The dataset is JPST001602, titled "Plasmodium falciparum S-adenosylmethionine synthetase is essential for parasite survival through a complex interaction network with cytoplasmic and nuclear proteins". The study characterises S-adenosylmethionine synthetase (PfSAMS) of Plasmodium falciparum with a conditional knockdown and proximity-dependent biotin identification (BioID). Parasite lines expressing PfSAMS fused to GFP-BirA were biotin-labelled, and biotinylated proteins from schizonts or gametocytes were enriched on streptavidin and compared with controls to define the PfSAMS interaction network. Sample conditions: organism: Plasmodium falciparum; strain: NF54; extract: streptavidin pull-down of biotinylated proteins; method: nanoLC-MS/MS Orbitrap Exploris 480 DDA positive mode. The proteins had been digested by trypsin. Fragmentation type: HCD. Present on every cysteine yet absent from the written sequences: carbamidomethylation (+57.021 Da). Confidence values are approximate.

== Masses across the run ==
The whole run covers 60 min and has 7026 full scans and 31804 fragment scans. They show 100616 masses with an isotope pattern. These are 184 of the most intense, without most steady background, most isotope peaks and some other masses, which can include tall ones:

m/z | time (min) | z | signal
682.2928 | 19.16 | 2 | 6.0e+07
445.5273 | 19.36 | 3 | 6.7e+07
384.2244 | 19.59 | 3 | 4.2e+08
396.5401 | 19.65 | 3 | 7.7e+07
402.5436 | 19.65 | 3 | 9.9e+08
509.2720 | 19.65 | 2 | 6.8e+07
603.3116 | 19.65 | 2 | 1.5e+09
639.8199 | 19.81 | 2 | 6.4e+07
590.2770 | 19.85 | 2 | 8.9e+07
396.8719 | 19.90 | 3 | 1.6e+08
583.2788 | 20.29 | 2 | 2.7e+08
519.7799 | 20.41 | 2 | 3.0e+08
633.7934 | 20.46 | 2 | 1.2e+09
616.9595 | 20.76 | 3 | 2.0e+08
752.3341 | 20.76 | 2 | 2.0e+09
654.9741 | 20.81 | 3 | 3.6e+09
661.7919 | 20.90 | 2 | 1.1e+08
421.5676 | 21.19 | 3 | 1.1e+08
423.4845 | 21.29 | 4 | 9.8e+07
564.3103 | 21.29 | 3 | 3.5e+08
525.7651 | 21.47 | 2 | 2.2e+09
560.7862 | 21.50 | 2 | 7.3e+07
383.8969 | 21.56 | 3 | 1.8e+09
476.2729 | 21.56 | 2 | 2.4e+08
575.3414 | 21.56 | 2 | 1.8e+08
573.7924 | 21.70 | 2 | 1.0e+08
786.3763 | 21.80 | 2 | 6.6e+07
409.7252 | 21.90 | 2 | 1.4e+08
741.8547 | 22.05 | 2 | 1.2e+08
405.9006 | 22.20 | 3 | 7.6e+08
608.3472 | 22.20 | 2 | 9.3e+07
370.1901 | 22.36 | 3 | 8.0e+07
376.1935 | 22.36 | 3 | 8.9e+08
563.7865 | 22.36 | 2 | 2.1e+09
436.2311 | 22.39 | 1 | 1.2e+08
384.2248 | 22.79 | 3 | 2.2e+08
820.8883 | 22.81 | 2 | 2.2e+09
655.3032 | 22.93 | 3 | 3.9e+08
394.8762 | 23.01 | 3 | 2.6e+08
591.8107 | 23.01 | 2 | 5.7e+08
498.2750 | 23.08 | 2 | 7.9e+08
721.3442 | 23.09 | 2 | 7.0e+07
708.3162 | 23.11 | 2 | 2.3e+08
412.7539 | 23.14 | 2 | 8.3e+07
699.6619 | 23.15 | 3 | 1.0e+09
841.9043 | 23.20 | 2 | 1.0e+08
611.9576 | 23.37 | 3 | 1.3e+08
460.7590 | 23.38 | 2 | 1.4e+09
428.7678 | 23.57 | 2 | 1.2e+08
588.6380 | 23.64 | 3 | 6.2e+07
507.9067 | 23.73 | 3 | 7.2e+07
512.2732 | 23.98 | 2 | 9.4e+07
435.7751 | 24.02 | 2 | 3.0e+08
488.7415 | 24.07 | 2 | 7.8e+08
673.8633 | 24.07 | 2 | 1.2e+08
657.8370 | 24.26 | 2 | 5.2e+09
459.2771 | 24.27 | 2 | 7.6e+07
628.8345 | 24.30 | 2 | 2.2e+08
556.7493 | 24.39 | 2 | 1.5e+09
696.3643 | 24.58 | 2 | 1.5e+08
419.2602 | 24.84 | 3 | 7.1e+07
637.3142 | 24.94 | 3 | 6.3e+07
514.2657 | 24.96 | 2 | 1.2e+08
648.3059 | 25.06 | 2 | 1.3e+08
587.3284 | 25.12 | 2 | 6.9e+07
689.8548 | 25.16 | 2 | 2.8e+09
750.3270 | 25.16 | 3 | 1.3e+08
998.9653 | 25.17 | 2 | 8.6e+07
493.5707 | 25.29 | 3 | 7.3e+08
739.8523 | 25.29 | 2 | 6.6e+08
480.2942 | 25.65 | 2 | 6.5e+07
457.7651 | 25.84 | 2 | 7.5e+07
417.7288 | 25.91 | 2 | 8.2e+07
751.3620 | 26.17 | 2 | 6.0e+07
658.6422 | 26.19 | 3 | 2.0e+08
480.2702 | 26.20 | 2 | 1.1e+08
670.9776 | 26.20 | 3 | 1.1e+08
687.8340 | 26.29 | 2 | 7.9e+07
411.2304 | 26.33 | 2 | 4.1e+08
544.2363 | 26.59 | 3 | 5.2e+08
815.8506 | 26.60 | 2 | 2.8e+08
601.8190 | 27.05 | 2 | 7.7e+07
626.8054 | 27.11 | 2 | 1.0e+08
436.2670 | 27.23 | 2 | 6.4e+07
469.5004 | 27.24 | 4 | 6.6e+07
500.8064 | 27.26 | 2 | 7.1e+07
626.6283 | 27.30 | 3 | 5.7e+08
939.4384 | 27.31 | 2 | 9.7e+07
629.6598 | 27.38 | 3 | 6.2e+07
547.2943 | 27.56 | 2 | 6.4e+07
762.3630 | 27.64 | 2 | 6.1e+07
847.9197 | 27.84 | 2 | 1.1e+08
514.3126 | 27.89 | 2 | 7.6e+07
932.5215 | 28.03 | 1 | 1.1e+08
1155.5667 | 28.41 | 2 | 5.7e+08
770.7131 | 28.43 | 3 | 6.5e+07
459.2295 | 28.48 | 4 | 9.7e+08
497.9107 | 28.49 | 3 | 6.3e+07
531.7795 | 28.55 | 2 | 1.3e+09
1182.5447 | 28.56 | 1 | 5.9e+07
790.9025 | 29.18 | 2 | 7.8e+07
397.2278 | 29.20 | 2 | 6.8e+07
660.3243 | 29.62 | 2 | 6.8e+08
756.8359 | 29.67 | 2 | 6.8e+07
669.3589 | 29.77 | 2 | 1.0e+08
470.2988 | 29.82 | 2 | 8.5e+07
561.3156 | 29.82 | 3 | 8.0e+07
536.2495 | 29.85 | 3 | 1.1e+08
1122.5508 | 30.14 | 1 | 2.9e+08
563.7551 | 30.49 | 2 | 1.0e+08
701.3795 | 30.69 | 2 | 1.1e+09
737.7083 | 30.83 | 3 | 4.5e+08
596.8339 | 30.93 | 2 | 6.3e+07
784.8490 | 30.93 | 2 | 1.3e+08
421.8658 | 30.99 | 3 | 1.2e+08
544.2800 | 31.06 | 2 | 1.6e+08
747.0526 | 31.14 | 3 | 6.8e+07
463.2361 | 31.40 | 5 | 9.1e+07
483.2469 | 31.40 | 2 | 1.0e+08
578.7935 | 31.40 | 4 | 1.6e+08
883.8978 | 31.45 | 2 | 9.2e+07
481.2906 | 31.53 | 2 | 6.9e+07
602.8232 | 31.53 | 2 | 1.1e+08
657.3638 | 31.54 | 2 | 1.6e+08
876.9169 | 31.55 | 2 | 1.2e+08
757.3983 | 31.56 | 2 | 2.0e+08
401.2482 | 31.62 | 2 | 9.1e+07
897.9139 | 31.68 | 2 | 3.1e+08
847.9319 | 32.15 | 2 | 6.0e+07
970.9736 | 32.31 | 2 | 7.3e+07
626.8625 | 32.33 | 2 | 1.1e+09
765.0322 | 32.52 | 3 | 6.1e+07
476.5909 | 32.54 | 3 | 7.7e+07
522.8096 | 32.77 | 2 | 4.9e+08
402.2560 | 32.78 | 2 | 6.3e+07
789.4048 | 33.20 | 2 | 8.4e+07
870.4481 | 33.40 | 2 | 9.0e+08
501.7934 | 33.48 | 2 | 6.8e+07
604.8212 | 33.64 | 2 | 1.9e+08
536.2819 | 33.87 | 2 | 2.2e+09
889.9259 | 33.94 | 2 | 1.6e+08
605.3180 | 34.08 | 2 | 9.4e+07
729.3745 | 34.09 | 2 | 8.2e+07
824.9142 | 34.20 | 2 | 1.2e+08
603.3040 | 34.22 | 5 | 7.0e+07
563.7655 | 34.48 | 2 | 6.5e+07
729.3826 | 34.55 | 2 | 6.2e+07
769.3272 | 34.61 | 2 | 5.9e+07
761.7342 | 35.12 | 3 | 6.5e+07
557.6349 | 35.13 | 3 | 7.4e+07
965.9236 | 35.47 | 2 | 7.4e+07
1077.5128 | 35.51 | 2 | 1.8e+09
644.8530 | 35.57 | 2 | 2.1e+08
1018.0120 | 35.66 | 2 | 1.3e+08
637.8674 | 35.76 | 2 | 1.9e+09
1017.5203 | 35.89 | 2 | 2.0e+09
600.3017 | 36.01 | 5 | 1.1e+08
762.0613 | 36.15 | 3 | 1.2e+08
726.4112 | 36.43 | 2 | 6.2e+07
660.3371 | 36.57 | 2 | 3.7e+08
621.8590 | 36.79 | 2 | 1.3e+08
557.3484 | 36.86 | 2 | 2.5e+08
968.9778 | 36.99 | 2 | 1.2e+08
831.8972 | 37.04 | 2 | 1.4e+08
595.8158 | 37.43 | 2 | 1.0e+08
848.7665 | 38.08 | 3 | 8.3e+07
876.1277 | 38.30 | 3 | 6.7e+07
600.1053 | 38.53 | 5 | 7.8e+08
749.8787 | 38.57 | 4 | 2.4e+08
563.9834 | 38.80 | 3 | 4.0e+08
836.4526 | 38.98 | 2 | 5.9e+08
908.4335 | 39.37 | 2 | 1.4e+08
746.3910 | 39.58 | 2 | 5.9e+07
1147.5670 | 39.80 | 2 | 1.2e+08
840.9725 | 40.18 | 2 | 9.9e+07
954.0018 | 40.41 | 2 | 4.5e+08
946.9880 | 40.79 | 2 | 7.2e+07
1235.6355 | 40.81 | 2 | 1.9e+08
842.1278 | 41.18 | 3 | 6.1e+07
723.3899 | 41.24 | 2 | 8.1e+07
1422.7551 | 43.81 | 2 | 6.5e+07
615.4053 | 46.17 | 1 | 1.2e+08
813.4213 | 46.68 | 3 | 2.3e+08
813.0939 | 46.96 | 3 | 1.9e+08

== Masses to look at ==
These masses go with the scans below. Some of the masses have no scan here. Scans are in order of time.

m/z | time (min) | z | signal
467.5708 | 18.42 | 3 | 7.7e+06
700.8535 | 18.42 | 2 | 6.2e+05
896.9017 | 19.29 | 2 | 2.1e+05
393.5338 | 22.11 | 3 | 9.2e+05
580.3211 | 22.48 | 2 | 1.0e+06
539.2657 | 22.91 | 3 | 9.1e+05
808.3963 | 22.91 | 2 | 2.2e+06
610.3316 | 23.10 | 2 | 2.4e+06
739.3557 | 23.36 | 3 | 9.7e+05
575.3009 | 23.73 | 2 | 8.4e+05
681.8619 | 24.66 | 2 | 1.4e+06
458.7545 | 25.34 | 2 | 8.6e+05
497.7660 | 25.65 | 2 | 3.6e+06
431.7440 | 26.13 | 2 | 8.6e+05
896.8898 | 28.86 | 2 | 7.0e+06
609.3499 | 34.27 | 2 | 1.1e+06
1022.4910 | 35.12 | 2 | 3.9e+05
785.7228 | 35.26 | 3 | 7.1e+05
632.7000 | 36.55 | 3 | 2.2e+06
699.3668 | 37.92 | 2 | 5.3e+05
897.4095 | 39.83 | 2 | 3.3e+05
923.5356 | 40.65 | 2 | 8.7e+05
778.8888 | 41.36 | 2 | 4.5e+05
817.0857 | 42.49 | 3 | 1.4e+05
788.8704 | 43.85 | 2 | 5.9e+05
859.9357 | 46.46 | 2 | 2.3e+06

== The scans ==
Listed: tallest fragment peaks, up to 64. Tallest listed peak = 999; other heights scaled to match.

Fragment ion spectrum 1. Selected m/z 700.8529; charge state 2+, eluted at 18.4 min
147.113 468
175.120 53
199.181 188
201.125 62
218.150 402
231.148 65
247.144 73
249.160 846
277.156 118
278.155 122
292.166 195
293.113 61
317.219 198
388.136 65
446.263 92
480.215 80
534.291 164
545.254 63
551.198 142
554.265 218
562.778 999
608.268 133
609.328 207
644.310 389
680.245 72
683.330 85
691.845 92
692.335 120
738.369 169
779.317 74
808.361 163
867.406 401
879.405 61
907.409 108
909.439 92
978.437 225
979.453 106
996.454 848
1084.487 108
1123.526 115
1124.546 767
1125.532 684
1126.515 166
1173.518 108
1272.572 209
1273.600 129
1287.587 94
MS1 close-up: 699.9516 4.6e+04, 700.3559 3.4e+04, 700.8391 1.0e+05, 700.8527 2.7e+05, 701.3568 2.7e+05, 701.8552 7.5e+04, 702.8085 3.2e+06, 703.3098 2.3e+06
Fragment ions: y1 (147.11), y2-NH3 (201.13), y2 (218.15), a2 (249.16), b2 (277.16), internal YK (292.17), internal EY (293.11), y3 (317.22), internal EEE (388.14), y4 (446.26), b4 (534.29), internal EEEY (551.20), y9-NH3++ (554.27), y9++ (562.78), y5 (609.33), y10++ (644.31), precursor-H2O++ (691.85), precursor-NH3++ (692.34), y6 (738.37), y7 (867.41), y8-H2O (978.44), y8 (996.45), b8 (1084.49), y9 (1124.55)
Best match: LYKEEEYEVAK (confidence 0.99)
Looks chimeric with: KFSETTVQSDMK (2+, m/z 700.84): y2 (278.16), y4 (480.22), y5 (608.27), y8 (909.44), b10 (1123.53), y11 (1272.57)

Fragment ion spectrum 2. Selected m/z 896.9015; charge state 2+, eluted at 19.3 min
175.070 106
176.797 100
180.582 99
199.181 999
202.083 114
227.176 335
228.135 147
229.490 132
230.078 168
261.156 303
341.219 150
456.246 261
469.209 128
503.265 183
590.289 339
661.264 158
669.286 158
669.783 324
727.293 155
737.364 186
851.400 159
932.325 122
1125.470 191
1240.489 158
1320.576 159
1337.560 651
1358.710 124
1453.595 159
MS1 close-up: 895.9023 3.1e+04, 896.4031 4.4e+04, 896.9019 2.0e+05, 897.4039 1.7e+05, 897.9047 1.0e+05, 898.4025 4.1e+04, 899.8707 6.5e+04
Fragment ions: a2 (199.18), internal SN (202.08), b2 (227.18), internal IN (228.14), internal ND (230.08), y2 (261.16), b3 (341.22), b4 (456.25), y4 (503.27), y5 (590.29), y11++ (669.29), y6 (737.36), y7 (851.40), y9 (1125.47), y10 (1240.49), y11 (1337.56)
Best match: IINDPDCNNFSNQNK (confidence 0.99)

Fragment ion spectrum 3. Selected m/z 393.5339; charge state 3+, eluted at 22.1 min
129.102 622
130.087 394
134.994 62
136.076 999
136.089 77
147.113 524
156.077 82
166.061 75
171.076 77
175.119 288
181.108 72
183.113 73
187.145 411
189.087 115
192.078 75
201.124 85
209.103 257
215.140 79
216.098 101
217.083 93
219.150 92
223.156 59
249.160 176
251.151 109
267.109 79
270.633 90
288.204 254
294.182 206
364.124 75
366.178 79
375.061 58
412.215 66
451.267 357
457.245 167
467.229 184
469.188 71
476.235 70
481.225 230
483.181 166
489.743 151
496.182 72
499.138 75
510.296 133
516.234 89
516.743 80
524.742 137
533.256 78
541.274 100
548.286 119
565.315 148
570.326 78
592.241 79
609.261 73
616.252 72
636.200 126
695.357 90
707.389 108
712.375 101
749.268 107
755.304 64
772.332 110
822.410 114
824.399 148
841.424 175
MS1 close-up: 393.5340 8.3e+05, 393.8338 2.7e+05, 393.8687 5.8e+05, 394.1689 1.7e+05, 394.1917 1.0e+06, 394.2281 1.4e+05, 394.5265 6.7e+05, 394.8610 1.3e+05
Fragment ions: y1-H2O (129.10), y1-NH3 (130.09), immonium Y (136.08), y1 (147.11), y2 (294.18), internal DHI (366.18), y3 (457.25), y7-H2O++ (467.23), y7++ (476.24), internal NEDH (496.18), b8++ (516.74), y8-NH3++ (524.74), y8++ (533.26), y4 (570.33), b5-NH3 (592.24), b5 (609.26), y5 (707.39), y6 (822.41)
Best match: INEDHIYFK (confidence 0.99)
Looks chimeric with: MAHEFNYIR (3+, m/z 394.19): y1 (175.12), y2 (288.20), y3 (451.27), b4 (469.19), b5 (616.25), y5 (712.38), y6 (841.42)

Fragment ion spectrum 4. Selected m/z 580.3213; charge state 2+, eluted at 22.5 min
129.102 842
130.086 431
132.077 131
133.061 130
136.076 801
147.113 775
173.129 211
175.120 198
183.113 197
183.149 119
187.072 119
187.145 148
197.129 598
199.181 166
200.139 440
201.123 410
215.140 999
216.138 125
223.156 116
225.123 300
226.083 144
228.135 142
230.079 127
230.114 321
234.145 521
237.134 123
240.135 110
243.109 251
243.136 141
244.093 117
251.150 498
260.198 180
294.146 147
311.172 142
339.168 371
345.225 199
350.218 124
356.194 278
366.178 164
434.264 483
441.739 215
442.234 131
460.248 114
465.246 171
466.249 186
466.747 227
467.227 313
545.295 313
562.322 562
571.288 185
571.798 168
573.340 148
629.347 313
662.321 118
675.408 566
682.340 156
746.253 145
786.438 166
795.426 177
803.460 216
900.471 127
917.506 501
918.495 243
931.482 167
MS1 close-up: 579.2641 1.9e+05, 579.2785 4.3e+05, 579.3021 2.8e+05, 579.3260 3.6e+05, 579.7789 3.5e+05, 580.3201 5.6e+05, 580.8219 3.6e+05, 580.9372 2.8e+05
Fragment ions: y1-H2O (129.10), y1-NH3 (130.09), y1 (147.11), internal SL-CO (173.13), internal SL-H2O (183.11), internal LN-CO (200.14), internal SL (201.12), a2 (215.14), y2-H2O (216.14), b2-H2O (225.12), internal LN (228.14), y2 (234.15), internal NQ (243.11), b2 (243.14), b3-H2O (339.17), internal LNQ (356.19), y4 (434.26), b4-H2O (467.23), y5-NH3 (545.30), y5 (562.32), precursor-NH3++ (571.80), y6 (675.41), y7-NH3 (786.44), y7 (803.46), y8-NH3 (900.47), y8 (917.51)
Best match: ELNQIQSLSK (confidence 0.99)

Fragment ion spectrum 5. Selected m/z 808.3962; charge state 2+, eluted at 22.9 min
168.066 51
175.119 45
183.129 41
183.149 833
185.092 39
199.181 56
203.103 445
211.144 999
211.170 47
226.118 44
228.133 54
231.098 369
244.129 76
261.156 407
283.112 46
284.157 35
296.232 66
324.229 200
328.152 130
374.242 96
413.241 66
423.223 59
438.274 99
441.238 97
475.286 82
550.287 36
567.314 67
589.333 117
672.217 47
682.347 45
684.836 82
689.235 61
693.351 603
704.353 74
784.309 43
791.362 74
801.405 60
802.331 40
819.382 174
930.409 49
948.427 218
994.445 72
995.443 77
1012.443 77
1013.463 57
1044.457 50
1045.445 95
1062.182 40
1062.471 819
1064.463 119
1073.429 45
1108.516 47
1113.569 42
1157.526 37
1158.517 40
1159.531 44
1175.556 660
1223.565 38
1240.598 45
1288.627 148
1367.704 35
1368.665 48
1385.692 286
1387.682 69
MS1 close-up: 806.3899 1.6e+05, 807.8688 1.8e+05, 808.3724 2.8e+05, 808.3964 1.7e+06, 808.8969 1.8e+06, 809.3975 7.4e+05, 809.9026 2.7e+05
Fragment ions: internal PL-CO (183.15), a2 (203.10), internal PL (211.14), internal IN (228.13), b2 (231.10), y2-NH3 (244.13), y2 (261.16), internal PLI (324.23), b3 (328.15), y3 (374.24), a4 (413.24), b4-H2O (423.22), internal PLIN (438.27), b4 (441.24), y4 (475.29), internal PLINE (567.31), y5 (589.33), y12-NH3++ (684.84), y12++ (693.35), y6 (704.35), y7 (819.38), y8-H2O (930.41), y8 (948.43), y9-H2O (1044.46), y9-NH3 (1045.45), y9 (1062.47), y10-H2O (1157.53), y10-NH3 (1158.52), y10-NH3 isotope (1159.53), y10 (1175.56), y11 (1288.63), y12-H2O (1367.70), y12-NH3 (1368.67), y12 (1385.69)
Best match: TEPLINEDDNTINK (confidence 0.99)

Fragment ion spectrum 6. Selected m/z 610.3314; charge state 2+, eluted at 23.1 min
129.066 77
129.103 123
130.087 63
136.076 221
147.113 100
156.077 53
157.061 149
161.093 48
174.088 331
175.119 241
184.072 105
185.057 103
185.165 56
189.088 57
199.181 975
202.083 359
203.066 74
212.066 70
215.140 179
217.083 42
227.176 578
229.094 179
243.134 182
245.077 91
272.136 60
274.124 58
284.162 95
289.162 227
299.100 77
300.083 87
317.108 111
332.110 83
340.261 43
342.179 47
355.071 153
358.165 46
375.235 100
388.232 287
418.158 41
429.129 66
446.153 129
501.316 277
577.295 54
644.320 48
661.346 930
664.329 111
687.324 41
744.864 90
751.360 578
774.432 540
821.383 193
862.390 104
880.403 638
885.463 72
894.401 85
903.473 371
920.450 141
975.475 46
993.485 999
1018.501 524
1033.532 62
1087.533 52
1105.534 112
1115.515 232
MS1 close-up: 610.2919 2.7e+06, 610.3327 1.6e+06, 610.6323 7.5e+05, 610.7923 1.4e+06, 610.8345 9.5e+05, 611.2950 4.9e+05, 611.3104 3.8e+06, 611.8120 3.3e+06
Fragment ions: y1 (175.12), a2 (199.18), b2 (227.18), b3 (340.26), y3 (375.24), y5 (577.30), y6 (664.33), y7 (751.36), y8-H2O (862.39), y8 (880.40), y9-H2O (975.48), y9 (993.49)
Best match: LIIESSSDTVR (confidence 0.99)
Looks chimeric with: NSDELCIVNR (2+, m/z 610.29): b2 (202.08), y2 (289.16), b3 (317.11), y3 (388.23), b4 (446.15), y4 (501.32), y5 (661.35), y6 (774.43), y7 (903.47), y8 (1018.50), y9 (1105.53)

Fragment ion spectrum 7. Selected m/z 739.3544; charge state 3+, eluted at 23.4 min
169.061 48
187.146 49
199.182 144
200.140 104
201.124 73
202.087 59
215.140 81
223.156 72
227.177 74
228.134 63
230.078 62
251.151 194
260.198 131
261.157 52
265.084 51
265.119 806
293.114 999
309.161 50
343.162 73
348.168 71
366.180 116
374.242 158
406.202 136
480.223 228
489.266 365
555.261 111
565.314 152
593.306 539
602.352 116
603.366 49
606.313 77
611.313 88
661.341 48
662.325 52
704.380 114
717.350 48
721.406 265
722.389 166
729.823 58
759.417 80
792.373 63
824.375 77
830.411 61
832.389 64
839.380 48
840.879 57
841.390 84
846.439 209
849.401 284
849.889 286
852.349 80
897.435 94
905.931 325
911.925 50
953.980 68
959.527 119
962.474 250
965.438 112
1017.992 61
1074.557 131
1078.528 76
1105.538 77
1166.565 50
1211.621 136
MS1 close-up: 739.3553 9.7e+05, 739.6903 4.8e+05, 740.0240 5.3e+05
Fragment ions: internal II-CO (199.18), internal IS (201.12), internal II (227.18), internal ND (230.08), y2 (260.20), a2 (265.12), b2 (293.11), internal HDI (366.18), b3 (406.20), y10++ (606.31), y11-H2O++ (661.34), y6 (759.42), y13++ (792.37), y14-NH3++ (840.88), y7 (846.44), y14++ (849.40), y15-NH3++ (897.44), y15++ (905.93), y16-NH3++ (953.98), y8 (959.53), y16++ (962.47), y17-H2O++ (1017.99), y9 (1074.56), y10 (1211.62)
Best match: YEIINDEQHDISNEQQIK (confidence 0.99)

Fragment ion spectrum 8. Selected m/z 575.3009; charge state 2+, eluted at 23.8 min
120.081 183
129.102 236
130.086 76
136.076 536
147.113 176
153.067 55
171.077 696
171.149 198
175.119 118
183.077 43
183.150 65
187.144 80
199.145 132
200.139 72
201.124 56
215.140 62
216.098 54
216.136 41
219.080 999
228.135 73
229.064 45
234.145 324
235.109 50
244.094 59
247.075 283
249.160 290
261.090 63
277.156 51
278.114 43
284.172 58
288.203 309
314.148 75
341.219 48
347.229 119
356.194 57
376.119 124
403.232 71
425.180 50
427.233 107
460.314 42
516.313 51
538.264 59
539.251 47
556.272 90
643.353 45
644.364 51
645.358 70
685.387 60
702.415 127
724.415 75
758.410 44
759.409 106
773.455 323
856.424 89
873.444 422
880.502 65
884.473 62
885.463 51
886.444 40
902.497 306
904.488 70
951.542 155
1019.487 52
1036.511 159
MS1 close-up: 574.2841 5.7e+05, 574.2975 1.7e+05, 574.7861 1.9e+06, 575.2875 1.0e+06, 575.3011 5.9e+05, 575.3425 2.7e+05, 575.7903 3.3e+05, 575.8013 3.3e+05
Fragment ions: immonium Y (136.08), y1 (175.12), a2 (249.16), b2 (277.16), y2 (288.20), y3 (403.23), y4 (516.31), y5 (645.36), y6 (759.41), y7-NH3 (856.42), y7 (873.44), y8-NH3 (1019.49), y8 (1036.51)
Best match: IYNNEIDIR (confidence 0.99)

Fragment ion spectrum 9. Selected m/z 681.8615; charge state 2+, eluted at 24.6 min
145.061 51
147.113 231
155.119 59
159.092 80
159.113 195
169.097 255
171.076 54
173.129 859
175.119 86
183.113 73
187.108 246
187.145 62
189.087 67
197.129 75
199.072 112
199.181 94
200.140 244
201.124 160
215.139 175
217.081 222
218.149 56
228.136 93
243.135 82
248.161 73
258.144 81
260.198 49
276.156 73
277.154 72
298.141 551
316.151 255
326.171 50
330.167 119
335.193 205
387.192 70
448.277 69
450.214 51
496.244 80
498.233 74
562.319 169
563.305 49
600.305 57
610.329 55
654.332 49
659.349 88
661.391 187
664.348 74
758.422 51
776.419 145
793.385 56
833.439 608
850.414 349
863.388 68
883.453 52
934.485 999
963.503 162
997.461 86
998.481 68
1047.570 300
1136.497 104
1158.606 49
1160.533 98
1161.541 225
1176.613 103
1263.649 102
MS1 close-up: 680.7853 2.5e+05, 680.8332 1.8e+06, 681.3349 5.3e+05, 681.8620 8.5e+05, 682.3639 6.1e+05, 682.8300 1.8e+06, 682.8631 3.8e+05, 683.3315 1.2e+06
Fragment ions: y1 (147.11), a2 (159.11), b2-H2O (169.10), internal ST-H2O (171.08), internal LS-CO (173.13), internal LS-H2O (183.11), b2 (187.11), internal LT-CO (187.15), internal ST (189.09), internal LT-H2O (197.13), internal SE-H2O (199.07), internal NL-CO (200.14), internal LS (201.12), internal LT (215.14), internal SE (217.08), internal NL (228.14), internal EL (243.14), y2 (248.16), b3-H2O (298.14), b3 (316.15), internal SEL (330.17), y3 (335.19), y4 (448.28), y5 (562.32), y6 (661.39), y7 (776.42), y8 (833.44), y9 (934.49), y10 (1047.57), y11-H2O (1158.61), y11 (1176.61), y12 (1263.65)
Best match: VSELTGDVNLSTK (confidence 0.99)

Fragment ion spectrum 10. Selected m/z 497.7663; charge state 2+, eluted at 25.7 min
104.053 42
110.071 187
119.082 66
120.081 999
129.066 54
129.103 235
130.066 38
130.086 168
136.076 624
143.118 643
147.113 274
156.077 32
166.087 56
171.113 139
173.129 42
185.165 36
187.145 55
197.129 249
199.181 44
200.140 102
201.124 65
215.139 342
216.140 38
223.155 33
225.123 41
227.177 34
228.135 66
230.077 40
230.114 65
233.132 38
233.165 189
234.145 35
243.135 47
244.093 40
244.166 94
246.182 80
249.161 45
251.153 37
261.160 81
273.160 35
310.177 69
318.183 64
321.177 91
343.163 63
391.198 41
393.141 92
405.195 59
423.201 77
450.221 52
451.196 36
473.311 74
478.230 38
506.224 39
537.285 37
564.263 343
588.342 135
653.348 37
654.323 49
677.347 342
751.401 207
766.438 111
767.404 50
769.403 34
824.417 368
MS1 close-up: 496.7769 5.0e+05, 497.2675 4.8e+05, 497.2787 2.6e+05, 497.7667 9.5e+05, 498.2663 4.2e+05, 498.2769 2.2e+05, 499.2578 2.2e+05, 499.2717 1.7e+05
Fragment ions: immonium F (120.08), y1-H2O (129.10), y1-NH3 (130.09), a2 (143.12), y1 (147.11), b2 (171.11), internal LN-CO (200.14), internal LN (228.14), internal LF-CO (233.17), y2 (234.15), internal NE (244.09), internal LF (261.16), b3 (318.18), y3 (321.18), y4 (450.22), y5 (564.26), y6 (677.35), y7 (824.42)
Best match: GLFLNESSK (confidence 0.99)

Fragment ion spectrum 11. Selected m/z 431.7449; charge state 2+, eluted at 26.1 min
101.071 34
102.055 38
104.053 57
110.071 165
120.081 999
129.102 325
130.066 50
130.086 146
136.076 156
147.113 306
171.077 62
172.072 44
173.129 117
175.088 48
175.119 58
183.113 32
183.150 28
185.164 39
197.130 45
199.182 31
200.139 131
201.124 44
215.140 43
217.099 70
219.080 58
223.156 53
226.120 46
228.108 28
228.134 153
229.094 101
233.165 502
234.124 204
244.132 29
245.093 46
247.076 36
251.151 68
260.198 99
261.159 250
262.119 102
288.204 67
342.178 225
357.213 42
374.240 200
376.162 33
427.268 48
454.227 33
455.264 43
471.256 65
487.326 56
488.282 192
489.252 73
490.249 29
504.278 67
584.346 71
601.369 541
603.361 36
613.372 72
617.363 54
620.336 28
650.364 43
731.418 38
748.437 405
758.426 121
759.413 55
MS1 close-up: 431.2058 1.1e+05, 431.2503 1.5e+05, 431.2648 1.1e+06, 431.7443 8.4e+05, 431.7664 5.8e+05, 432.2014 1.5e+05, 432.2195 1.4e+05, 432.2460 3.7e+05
Fragment ions: immonium F (120.08), y1-H2O (129.10), y1-NH3 (130.09), y1 (147.11), internal NI-CO (200.14), internal NI (228.13), a2 (234.12), y2-NH3 (244.13), b2-NH3 (245.09), y2 (261.16), b2 (262.12), y3-NH3 (357.21), y3 (374.24), b3 (376.16), internal NILN (455.26), y4 (487.33), b4 (489.25), y5-NH3 (584.35), y5 (601.37), y6-NH3 (731.42), y6 (748.44)
Best match: NFNILNK (confidence 0.90)

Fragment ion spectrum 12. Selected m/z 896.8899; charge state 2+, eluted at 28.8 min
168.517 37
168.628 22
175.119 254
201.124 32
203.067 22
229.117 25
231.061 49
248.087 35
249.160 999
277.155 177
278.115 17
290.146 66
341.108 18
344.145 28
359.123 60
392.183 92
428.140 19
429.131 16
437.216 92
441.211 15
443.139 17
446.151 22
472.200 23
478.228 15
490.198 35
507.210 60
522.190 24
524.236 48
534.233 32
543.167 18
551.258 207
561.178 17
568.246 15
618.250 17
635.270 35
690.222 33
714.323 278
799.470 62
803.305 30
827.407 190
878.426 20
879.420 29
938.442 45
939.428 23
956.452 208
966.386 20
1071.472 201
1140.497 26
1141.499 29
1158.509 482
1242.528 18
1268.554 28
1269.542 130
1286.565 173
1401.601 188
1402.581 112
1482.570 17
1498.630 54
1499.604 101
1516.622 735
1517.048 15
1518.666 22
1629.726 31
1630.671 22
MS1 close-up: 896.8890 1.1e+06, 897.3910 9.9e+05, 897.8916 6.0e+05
Fragment ions: y1 (175.12), internal ID-CO (201.12), internal SD (203.07), internal ID (229.12), internal DD (231.06), a2 (249.16), b2 (277.16), internal YN (278.12), y2 (290.15), internal IDD (344.15), internal DDQ (359.12), b3 (392.18), y3 (437.22), internal DDQS (446.15), b4 (507.21), y4-NH3 (534.23), y4 (551.26), b5 (635.27), y5 (714.32), y6 (827.41), y7-H2O (938.44), y7-NH3 (939.43), y7 (956.45), y8 (1071.47), y9-H2O (1140.50), y9-H2O isotope (1141.50), y9 (1158.51), b10 (1242.53), y10-H2O (1268.55), y10-NH3 (1269.54), y10 (1286.57), y11 (1401.60), y12-NH3 (1499.60), y12 (1516.62)
Best match: YIDDQSDELYNFDR (confidence 0.99)

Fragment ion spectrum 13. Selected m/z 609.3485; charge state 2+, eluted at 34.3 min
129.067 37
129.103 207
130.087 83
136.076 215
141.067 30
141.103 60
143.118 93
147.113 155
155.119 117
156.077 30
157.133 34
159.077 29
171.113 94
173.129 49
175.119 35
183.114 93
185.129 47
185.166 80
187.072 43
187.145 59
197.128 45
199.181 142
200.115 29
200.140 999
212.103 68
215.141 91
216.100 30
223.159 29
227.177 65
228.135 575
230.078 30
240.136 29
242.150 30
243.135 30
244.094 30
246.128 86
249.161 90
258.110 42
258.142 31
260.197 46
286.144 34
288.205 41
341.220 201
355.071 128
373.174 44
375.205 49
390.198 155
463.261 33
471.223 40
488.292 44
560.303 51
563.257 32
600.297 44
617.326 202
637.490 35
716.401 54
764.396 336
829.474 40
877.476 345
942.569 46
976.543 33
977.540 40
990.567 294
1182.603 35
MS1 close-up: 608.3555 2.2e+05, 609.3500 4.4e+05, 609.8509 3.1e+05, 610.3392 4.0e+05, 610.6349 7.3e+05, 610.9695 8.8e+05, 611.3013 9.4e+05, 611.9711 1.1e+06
Fragment ions: y1-H2O (129.10), y1-NH3 (130.09), internal GI-CO (143.12), y1 (147.11), internal GI (171.11), internal II-CO (199.18), a2 (200.14), internal NE-CO (216.10), internal II (227.18), b2 (228.14), internal NE (244.09), y2-H2O (258.14), b3 (341.22), y3-NH3 (373.17), internal IFGG (375.21), y3 (390.20), y5 (560.30), y6-NH3 (600.30), y6 (617.33), y7 (764.40), y8 (877.48), y9 (990.57)
Best match: NIIIFGGINEK (confidence 0.99)

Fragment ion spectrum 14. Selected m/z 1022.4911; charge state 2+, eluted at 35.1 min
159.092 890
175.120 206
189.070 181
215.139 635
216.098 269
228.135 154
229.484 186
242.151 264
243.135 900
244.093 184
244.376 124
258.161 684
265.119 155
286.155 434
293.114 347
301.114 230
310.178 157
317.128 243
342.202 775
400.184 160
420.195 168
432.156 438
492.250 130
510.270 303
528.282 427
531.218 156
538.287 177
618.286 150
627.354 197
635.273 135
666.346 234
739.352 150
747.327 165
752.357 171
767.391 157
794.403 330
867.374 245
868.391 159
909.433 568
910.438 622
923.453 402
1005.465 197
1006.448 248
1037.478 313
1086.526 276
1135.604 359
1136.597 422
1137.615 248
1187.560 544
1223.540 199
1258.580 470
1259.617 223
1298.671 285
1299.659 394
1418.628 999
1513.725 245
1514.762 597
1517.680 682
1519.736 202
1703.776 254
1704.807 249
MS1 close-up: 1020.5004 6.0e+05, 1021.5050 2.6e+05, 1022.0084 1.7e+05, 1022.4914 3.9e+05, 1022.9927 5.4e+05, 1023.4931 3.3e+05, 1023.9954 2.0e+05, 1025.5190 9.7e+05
Fragment ions: b2 (189.07), y2 (310.18), b3 (317.13), b4 (432.16), b5 (531.22), y4 (538.29), y8 (909.43), y8 isotope (910.44), y10 (1135.60), y11 (1298.67)
Best match: MGQDVSQYIIGNAEDIYK (confidence 0.90)

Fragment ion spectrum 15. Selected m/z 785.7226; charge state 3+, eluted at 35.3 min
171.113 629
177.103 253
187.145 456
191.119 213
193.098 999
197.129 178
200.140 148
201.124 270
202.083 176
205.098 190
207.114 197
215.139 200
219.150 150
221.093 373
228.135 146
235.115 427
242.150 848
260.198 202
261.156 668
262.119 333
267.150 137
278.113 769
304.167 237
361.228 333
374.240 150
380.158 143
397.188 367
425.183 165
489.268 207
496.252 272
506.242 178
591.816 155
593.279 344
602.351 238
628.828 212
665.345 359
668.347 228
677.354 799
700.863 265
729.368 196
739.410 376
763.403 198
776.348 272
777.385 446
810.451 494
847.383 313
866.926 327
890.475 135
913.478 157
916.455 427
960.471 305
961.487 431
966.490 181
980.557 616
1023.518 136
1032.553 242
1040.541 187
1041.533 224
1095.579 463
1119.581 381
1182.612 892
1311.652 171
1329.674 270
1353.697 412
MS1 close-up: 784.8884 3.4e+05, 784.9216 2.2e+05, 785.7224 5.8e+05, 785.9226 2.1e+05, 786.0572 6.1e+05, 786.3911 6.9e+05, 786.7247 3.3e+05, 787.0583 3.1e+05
Fragment ions: a2 (193.10), b2 (221.09), y2 (261.16), b3 (278.11), internal GFV (304.17), a4 (397.19), b4 (425.18), y4 (506.24), y5 (593.28), y12++ (628.83), y13-H2O++ (668.35), y13++ (677.35), y7 (777.39), y16++ (866.93), y8 (890.48), y17++ (916.46), y10 (1032.55), y11 (1119.58), y13 (1353.70)
Best match: GYGFVVYTDPHSAALAISNMNK (confidence 0.99)

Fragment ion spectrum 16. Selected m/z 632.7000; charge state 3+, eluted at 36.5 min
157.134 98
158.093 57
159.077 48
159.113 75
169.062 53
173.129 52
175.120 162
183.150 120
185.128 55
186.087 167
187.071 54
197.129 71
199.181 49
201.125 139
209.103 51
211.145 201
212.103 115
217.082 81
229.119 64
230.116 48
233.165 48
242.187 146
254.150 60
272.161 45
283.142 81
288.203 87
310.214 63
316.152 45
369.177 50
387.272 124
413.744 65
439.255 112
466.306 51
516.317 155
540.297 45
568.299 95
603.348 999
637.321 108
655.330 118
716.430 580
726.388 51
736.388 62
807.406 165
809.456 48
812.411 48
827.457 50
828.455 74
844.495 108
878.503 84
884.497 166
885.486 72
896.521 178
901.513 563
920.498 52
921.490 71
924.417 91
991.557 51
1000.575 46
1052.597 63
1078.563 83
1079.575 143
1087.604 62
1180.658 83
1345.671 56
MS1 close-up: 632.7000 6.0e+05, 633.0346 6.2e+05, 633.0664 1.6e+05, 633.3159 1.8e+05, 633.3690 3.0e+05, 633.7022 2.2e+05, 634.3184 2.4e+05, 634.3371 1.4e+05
Fragment ions: y1-NH3 (158.09), internal LS-CO (173.13), y1 (175.12), internal PL-CO (183.15), internal GQ (186.09), internal LS (201.13), internal PL (211.15), internal ES (217.08), internal VE (229.12), b2 (242.19), y2 (288.20), internal PLV (310.21), internal ESV (316.15), y3 (387.27), y7-H2O++ (413.74), internal PLVE (439.26), y4 (516.32), internal PLVEE (568.30), y5 (603.35), internal PLVEES (655.33), y6 (716.43), y7-NH3 (827.46), y7 (844.50), b8-H2O (878.50), y8-NH3 (884.50), b8 (896.52), y8 (901.51), y9 (1000.58), b10 (1052.60), y10 (1087.60), b11 (1180.66)
Best match: LKPLVEESVGQLSEVLR (confidence 0.99)

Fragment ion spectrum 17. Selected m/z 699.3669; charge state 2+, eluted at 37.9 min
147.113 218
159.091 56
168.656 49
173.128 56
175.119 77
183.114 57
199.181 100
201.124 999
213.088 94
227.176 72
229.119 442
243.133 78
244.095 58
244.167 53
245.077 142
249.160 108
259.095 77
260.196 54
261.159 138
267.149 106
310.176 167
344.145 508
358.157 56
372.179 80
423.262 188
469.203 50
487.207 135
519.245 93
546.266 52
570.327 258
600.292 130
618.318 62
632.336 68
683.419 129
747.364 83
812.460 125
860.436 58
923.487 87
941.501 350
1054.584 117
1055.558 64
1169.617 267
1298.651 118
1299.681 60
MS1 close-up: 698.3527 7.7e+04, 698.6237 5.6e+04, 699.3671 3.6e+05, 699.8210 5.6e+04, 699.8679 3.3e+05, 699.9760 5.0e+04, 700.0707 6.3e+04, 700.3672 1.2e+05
Fragment ions: y1 (147.11), a2 (201.12), b2 (229.12), internal IE (243.13), internal ED (245.08), internal EE (259.10), internal IF (261.16), y2 (310.18), b3 (344.15), internal IEE (372.18), y3 (423.26), internal EDIE (487.21), internal EEIF (519.25), y4 (570.33), y5 (683.42), y6 (812.46), y7-H2O (923.49), y7 (941.50), y8 (1054.58), y9 (1169.62), y10 (1298.65)
Best match: VEDIEEIFLYK (confidence 0.99)

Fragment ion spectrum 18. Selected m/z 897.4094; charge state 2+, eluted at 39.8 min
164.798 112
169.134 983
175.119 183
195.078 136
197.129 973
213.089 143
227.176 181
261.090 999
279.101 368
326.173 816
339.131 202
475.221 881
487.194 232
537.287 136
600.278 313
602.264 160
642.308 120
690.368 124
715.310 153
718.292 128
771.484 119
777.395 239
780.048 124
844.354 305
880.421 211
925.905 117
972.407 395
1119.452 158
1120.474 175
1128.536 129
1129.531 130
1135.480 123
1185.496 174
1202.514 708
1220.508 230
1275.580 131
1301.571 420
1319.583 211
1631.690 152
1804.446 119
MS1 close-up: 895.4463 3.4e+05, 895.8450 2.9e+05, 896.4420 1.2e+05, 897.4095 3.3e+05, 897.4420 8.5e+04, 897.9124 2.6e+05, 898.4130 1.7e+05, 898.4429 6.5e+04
Fragment ions: internal VP-CO (169.13), internal VP (197.13), y2-H2O (261.09), y2 (279.10), internal PVE (326.17), y4 (475.22), b4 (487.19), b5 (600.28), b6 (715.31), b7 (844.35), b8 (972.41), b9 (1119.45), b10-H2O (1202.51), b10 (1220.51), b11-H2O (1301.57), b11 (1319.58)
Best match: DSFHLDEQFTVPVEM (confidence 0.99)

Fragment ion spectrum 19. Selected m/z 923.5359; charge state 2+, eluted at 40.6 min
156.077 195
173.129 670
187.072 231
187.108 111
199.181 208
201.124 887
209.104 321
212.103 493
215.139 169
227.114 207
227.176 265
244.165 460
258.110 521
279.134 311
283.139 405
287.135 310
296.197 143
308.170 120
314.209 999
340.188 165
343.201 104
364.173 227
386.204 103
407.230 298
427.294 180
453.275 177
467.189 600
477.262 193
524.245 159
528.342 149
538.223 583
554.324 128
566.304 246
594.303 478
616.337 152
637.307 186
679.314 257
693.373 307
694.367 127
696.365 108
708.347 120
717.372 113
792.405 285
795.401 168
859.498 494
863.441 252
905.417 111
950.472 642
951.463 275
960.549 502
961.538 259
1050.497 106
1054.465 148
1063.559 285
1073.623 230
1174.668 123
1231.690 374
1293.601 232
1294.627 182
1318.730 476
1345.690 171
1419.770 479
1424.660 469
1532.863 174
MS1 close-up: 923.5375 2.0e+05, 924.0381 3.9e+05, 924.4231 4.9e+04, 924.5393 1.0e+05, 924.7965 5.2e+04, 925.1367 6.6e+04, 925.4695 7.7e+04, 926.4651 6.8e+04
Fragment ions: a2 (173.13), b2 (201.12), y2 (244.17), b3-H2O (296.20), b3 (314.21), internal PLE (340.19), y3 (407.23), b4 (427.29), internal PLEL (453.28), b5 (528.34), internal PLELY (616.34), y7 (859.50), y8 (960.55), y9 (1073.62), y10 (1174.67), y11 (1231.69), y12 (1318.73), y13 (1419.77), y14 (1532.86)
Best match: SIILTSGTITPLELYPK (confidence 0.99)

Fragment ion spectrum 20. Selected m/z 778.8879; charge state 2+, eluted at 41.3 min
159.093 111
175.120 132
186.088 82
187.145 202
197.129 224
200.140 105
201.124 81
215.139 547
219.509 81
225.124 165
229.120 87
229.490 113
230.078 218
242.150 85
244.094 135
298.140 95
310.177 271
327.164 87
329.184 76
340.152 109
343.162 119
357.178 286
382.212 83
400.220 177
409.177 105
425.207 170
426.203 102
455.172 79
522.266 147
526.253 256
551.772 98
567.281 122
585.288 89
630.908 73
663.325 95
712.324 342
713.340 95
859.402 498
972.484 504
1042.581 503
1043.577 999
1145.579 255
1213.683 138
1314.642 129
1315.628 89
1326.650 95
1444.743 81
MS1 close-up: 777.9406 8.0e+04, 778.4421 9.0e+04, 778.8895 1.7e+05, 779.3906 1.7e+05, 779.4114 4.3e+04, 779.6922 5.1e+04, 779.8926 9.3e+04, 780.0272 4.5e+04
Fragment ions: immonium W (159.09), a2 (215.14), b2-H2O (225.12), y2 (310.18), b3-H2O (340.15), internal LDN (343.16), y3 (425.21), y4 (526.25), b5-H2O (567.28), b5 (585.29), y6 (859.40), y7 (972.48), y10 (1314.64)
Best match: ELDNILFWTDYK (confidence 0.99)

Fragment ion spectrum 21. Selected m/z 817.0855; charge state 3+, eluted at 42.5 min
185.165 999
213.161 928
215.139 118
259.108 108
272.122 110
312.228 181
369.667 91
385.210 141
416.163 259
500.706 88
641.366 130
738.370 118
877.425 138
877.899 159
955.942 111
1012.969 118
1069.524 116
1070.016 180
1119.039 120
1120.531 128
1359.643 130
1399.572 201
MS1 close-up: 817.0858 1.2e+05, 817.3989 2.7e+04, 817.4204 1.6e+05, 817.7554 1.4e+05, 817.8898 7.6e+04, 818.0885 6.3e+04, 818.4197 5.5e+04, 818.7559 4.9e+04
Fragment ions: a2 (185.17), b2 (213.16), internal LT (215.14), internal DGV (272.12), b3 (312.23), internal VLDG (385.21), y3 (416.16), y14++ (877.43), y17++ (1012.97), y18++ (1069.52), y18++ isotope (1070.02), y19++ (1119.04), y11 (1399.57)
Best match: VLVLDGVIQLTEKDEFAYHEM (confidence 0.90)

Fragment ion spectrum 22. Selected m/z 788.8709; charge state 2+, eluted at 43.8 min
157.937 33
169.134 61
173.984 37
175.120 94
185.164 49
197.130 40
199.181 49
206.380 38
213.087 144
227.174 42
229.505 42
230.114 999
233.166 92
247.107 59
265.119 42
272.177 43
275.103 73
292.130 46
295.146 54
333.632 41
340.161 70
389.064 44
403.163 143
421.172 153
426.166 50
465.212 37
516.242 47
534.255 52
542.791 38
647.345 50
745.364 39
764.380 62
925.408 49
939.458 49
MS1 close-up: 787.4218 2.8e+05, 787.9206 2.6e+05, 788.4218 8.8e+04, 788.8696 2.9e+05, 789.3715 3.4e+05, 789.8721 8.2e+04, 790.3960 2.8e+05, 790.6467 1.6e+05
Fragment ions: internal II-CO (199.18), y2-NH3 (213.09), internal II (227.17), y2 (230.11), a2 (265.12), b2-H2O (275.10), internal YQ (292.13), internal FF (295.15), y3-H2O (340.16), b3-H2O (403.16), b3 (421.17), internal DYF (426.17), b4-H2O (516.24), b4 (534.26), b5 (647.35)
Best match: EYQIIDYFFQPN (confidence 0.90)

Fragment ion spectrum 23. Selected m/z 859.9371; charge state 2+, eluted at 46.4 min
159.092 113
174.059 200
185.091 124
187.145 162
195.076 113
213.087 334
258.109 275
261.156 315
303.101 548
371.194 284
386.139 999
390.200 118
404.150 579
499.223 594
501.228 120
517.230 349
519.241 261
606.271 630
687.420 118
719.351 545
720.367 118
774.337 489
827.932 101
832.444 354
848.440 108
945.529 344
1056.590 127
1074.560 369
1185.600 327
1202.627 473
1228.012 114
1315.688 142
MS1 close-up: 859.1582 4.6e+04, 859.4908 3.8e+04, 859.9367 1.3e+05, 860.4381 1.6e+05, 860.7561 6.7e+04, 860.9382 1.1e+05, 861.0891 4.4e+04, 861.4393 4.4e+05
Fragment ions: b1 (174.06), internal QE (258.11), y2 (261.16), b2 (303.10), internal IQE (371.19), b3-H2O (386.14), y3 (390.20), b3 (404.15), b4-H2O (499.22), y4-H2O (501.23), b4 (517.23), y4 (519.24), y5 (606.27), y6 (719.35), b6 (774.34), y7 (832.44), y8 (945.53), y9 (1074.56), y10-NH3 (1185.60), y10 (1202.63)
Best match: (+42.01)-METIQELILSEENK (confidence 0.90)

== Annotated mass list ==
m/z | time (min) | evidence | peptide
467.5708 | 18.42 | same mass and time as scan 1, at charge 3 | LYKEEEYEVAK
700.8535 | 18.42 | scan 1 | LYKEEEYEVAK
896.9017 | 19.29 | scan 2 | IINDPDCNNFSNQNK
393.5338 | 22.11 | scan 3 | INEDHIYFK
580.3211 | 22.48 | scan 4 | ELNQIQSLSK
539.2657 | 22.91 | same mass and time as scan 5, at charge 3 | TEPLINEDDNTINK
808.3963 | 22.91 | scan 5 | TEPLINEDDNTINK
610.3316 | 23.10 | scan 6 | LIIESSSDTVR
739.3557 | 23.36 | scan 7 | YEIINDEQHDISNEQQIK
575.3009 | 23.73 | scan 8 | IYNNEIDIR
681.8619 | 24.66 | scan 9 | VSELTGDVNLSTK
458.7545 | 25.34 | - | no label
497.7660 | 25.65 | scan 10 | GLFLNESSK
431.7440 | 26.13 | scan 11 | NFNILNK
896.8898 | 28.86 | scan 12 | YIDDQSDELYNFDR
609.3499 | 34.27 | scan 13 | NIIIFGGINEK
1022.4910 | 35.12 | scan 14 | MGQDVSQYIIGNAEDIYK
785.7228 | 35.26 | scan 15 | GYGFVVYTDPHSAALAISNMNK
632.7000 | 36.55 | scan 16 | LKPLVEESVGQLSEVLR
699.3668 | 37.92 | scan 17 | VEDIEEIFLYK
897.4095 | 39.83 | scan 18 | DSFHLDEQFTVPVEM
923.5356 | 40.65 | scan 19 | SIILTSGTITPLELYPK
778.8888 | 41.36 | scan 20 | ELDNILFWTDYK
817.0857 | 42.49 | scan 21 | VLVLDGVIQLTEKDEFAYHEM
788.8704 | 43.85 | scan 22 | EYQIIDYFFQPN
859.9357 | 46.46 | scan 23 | (+42.01)-METIQELILSEENK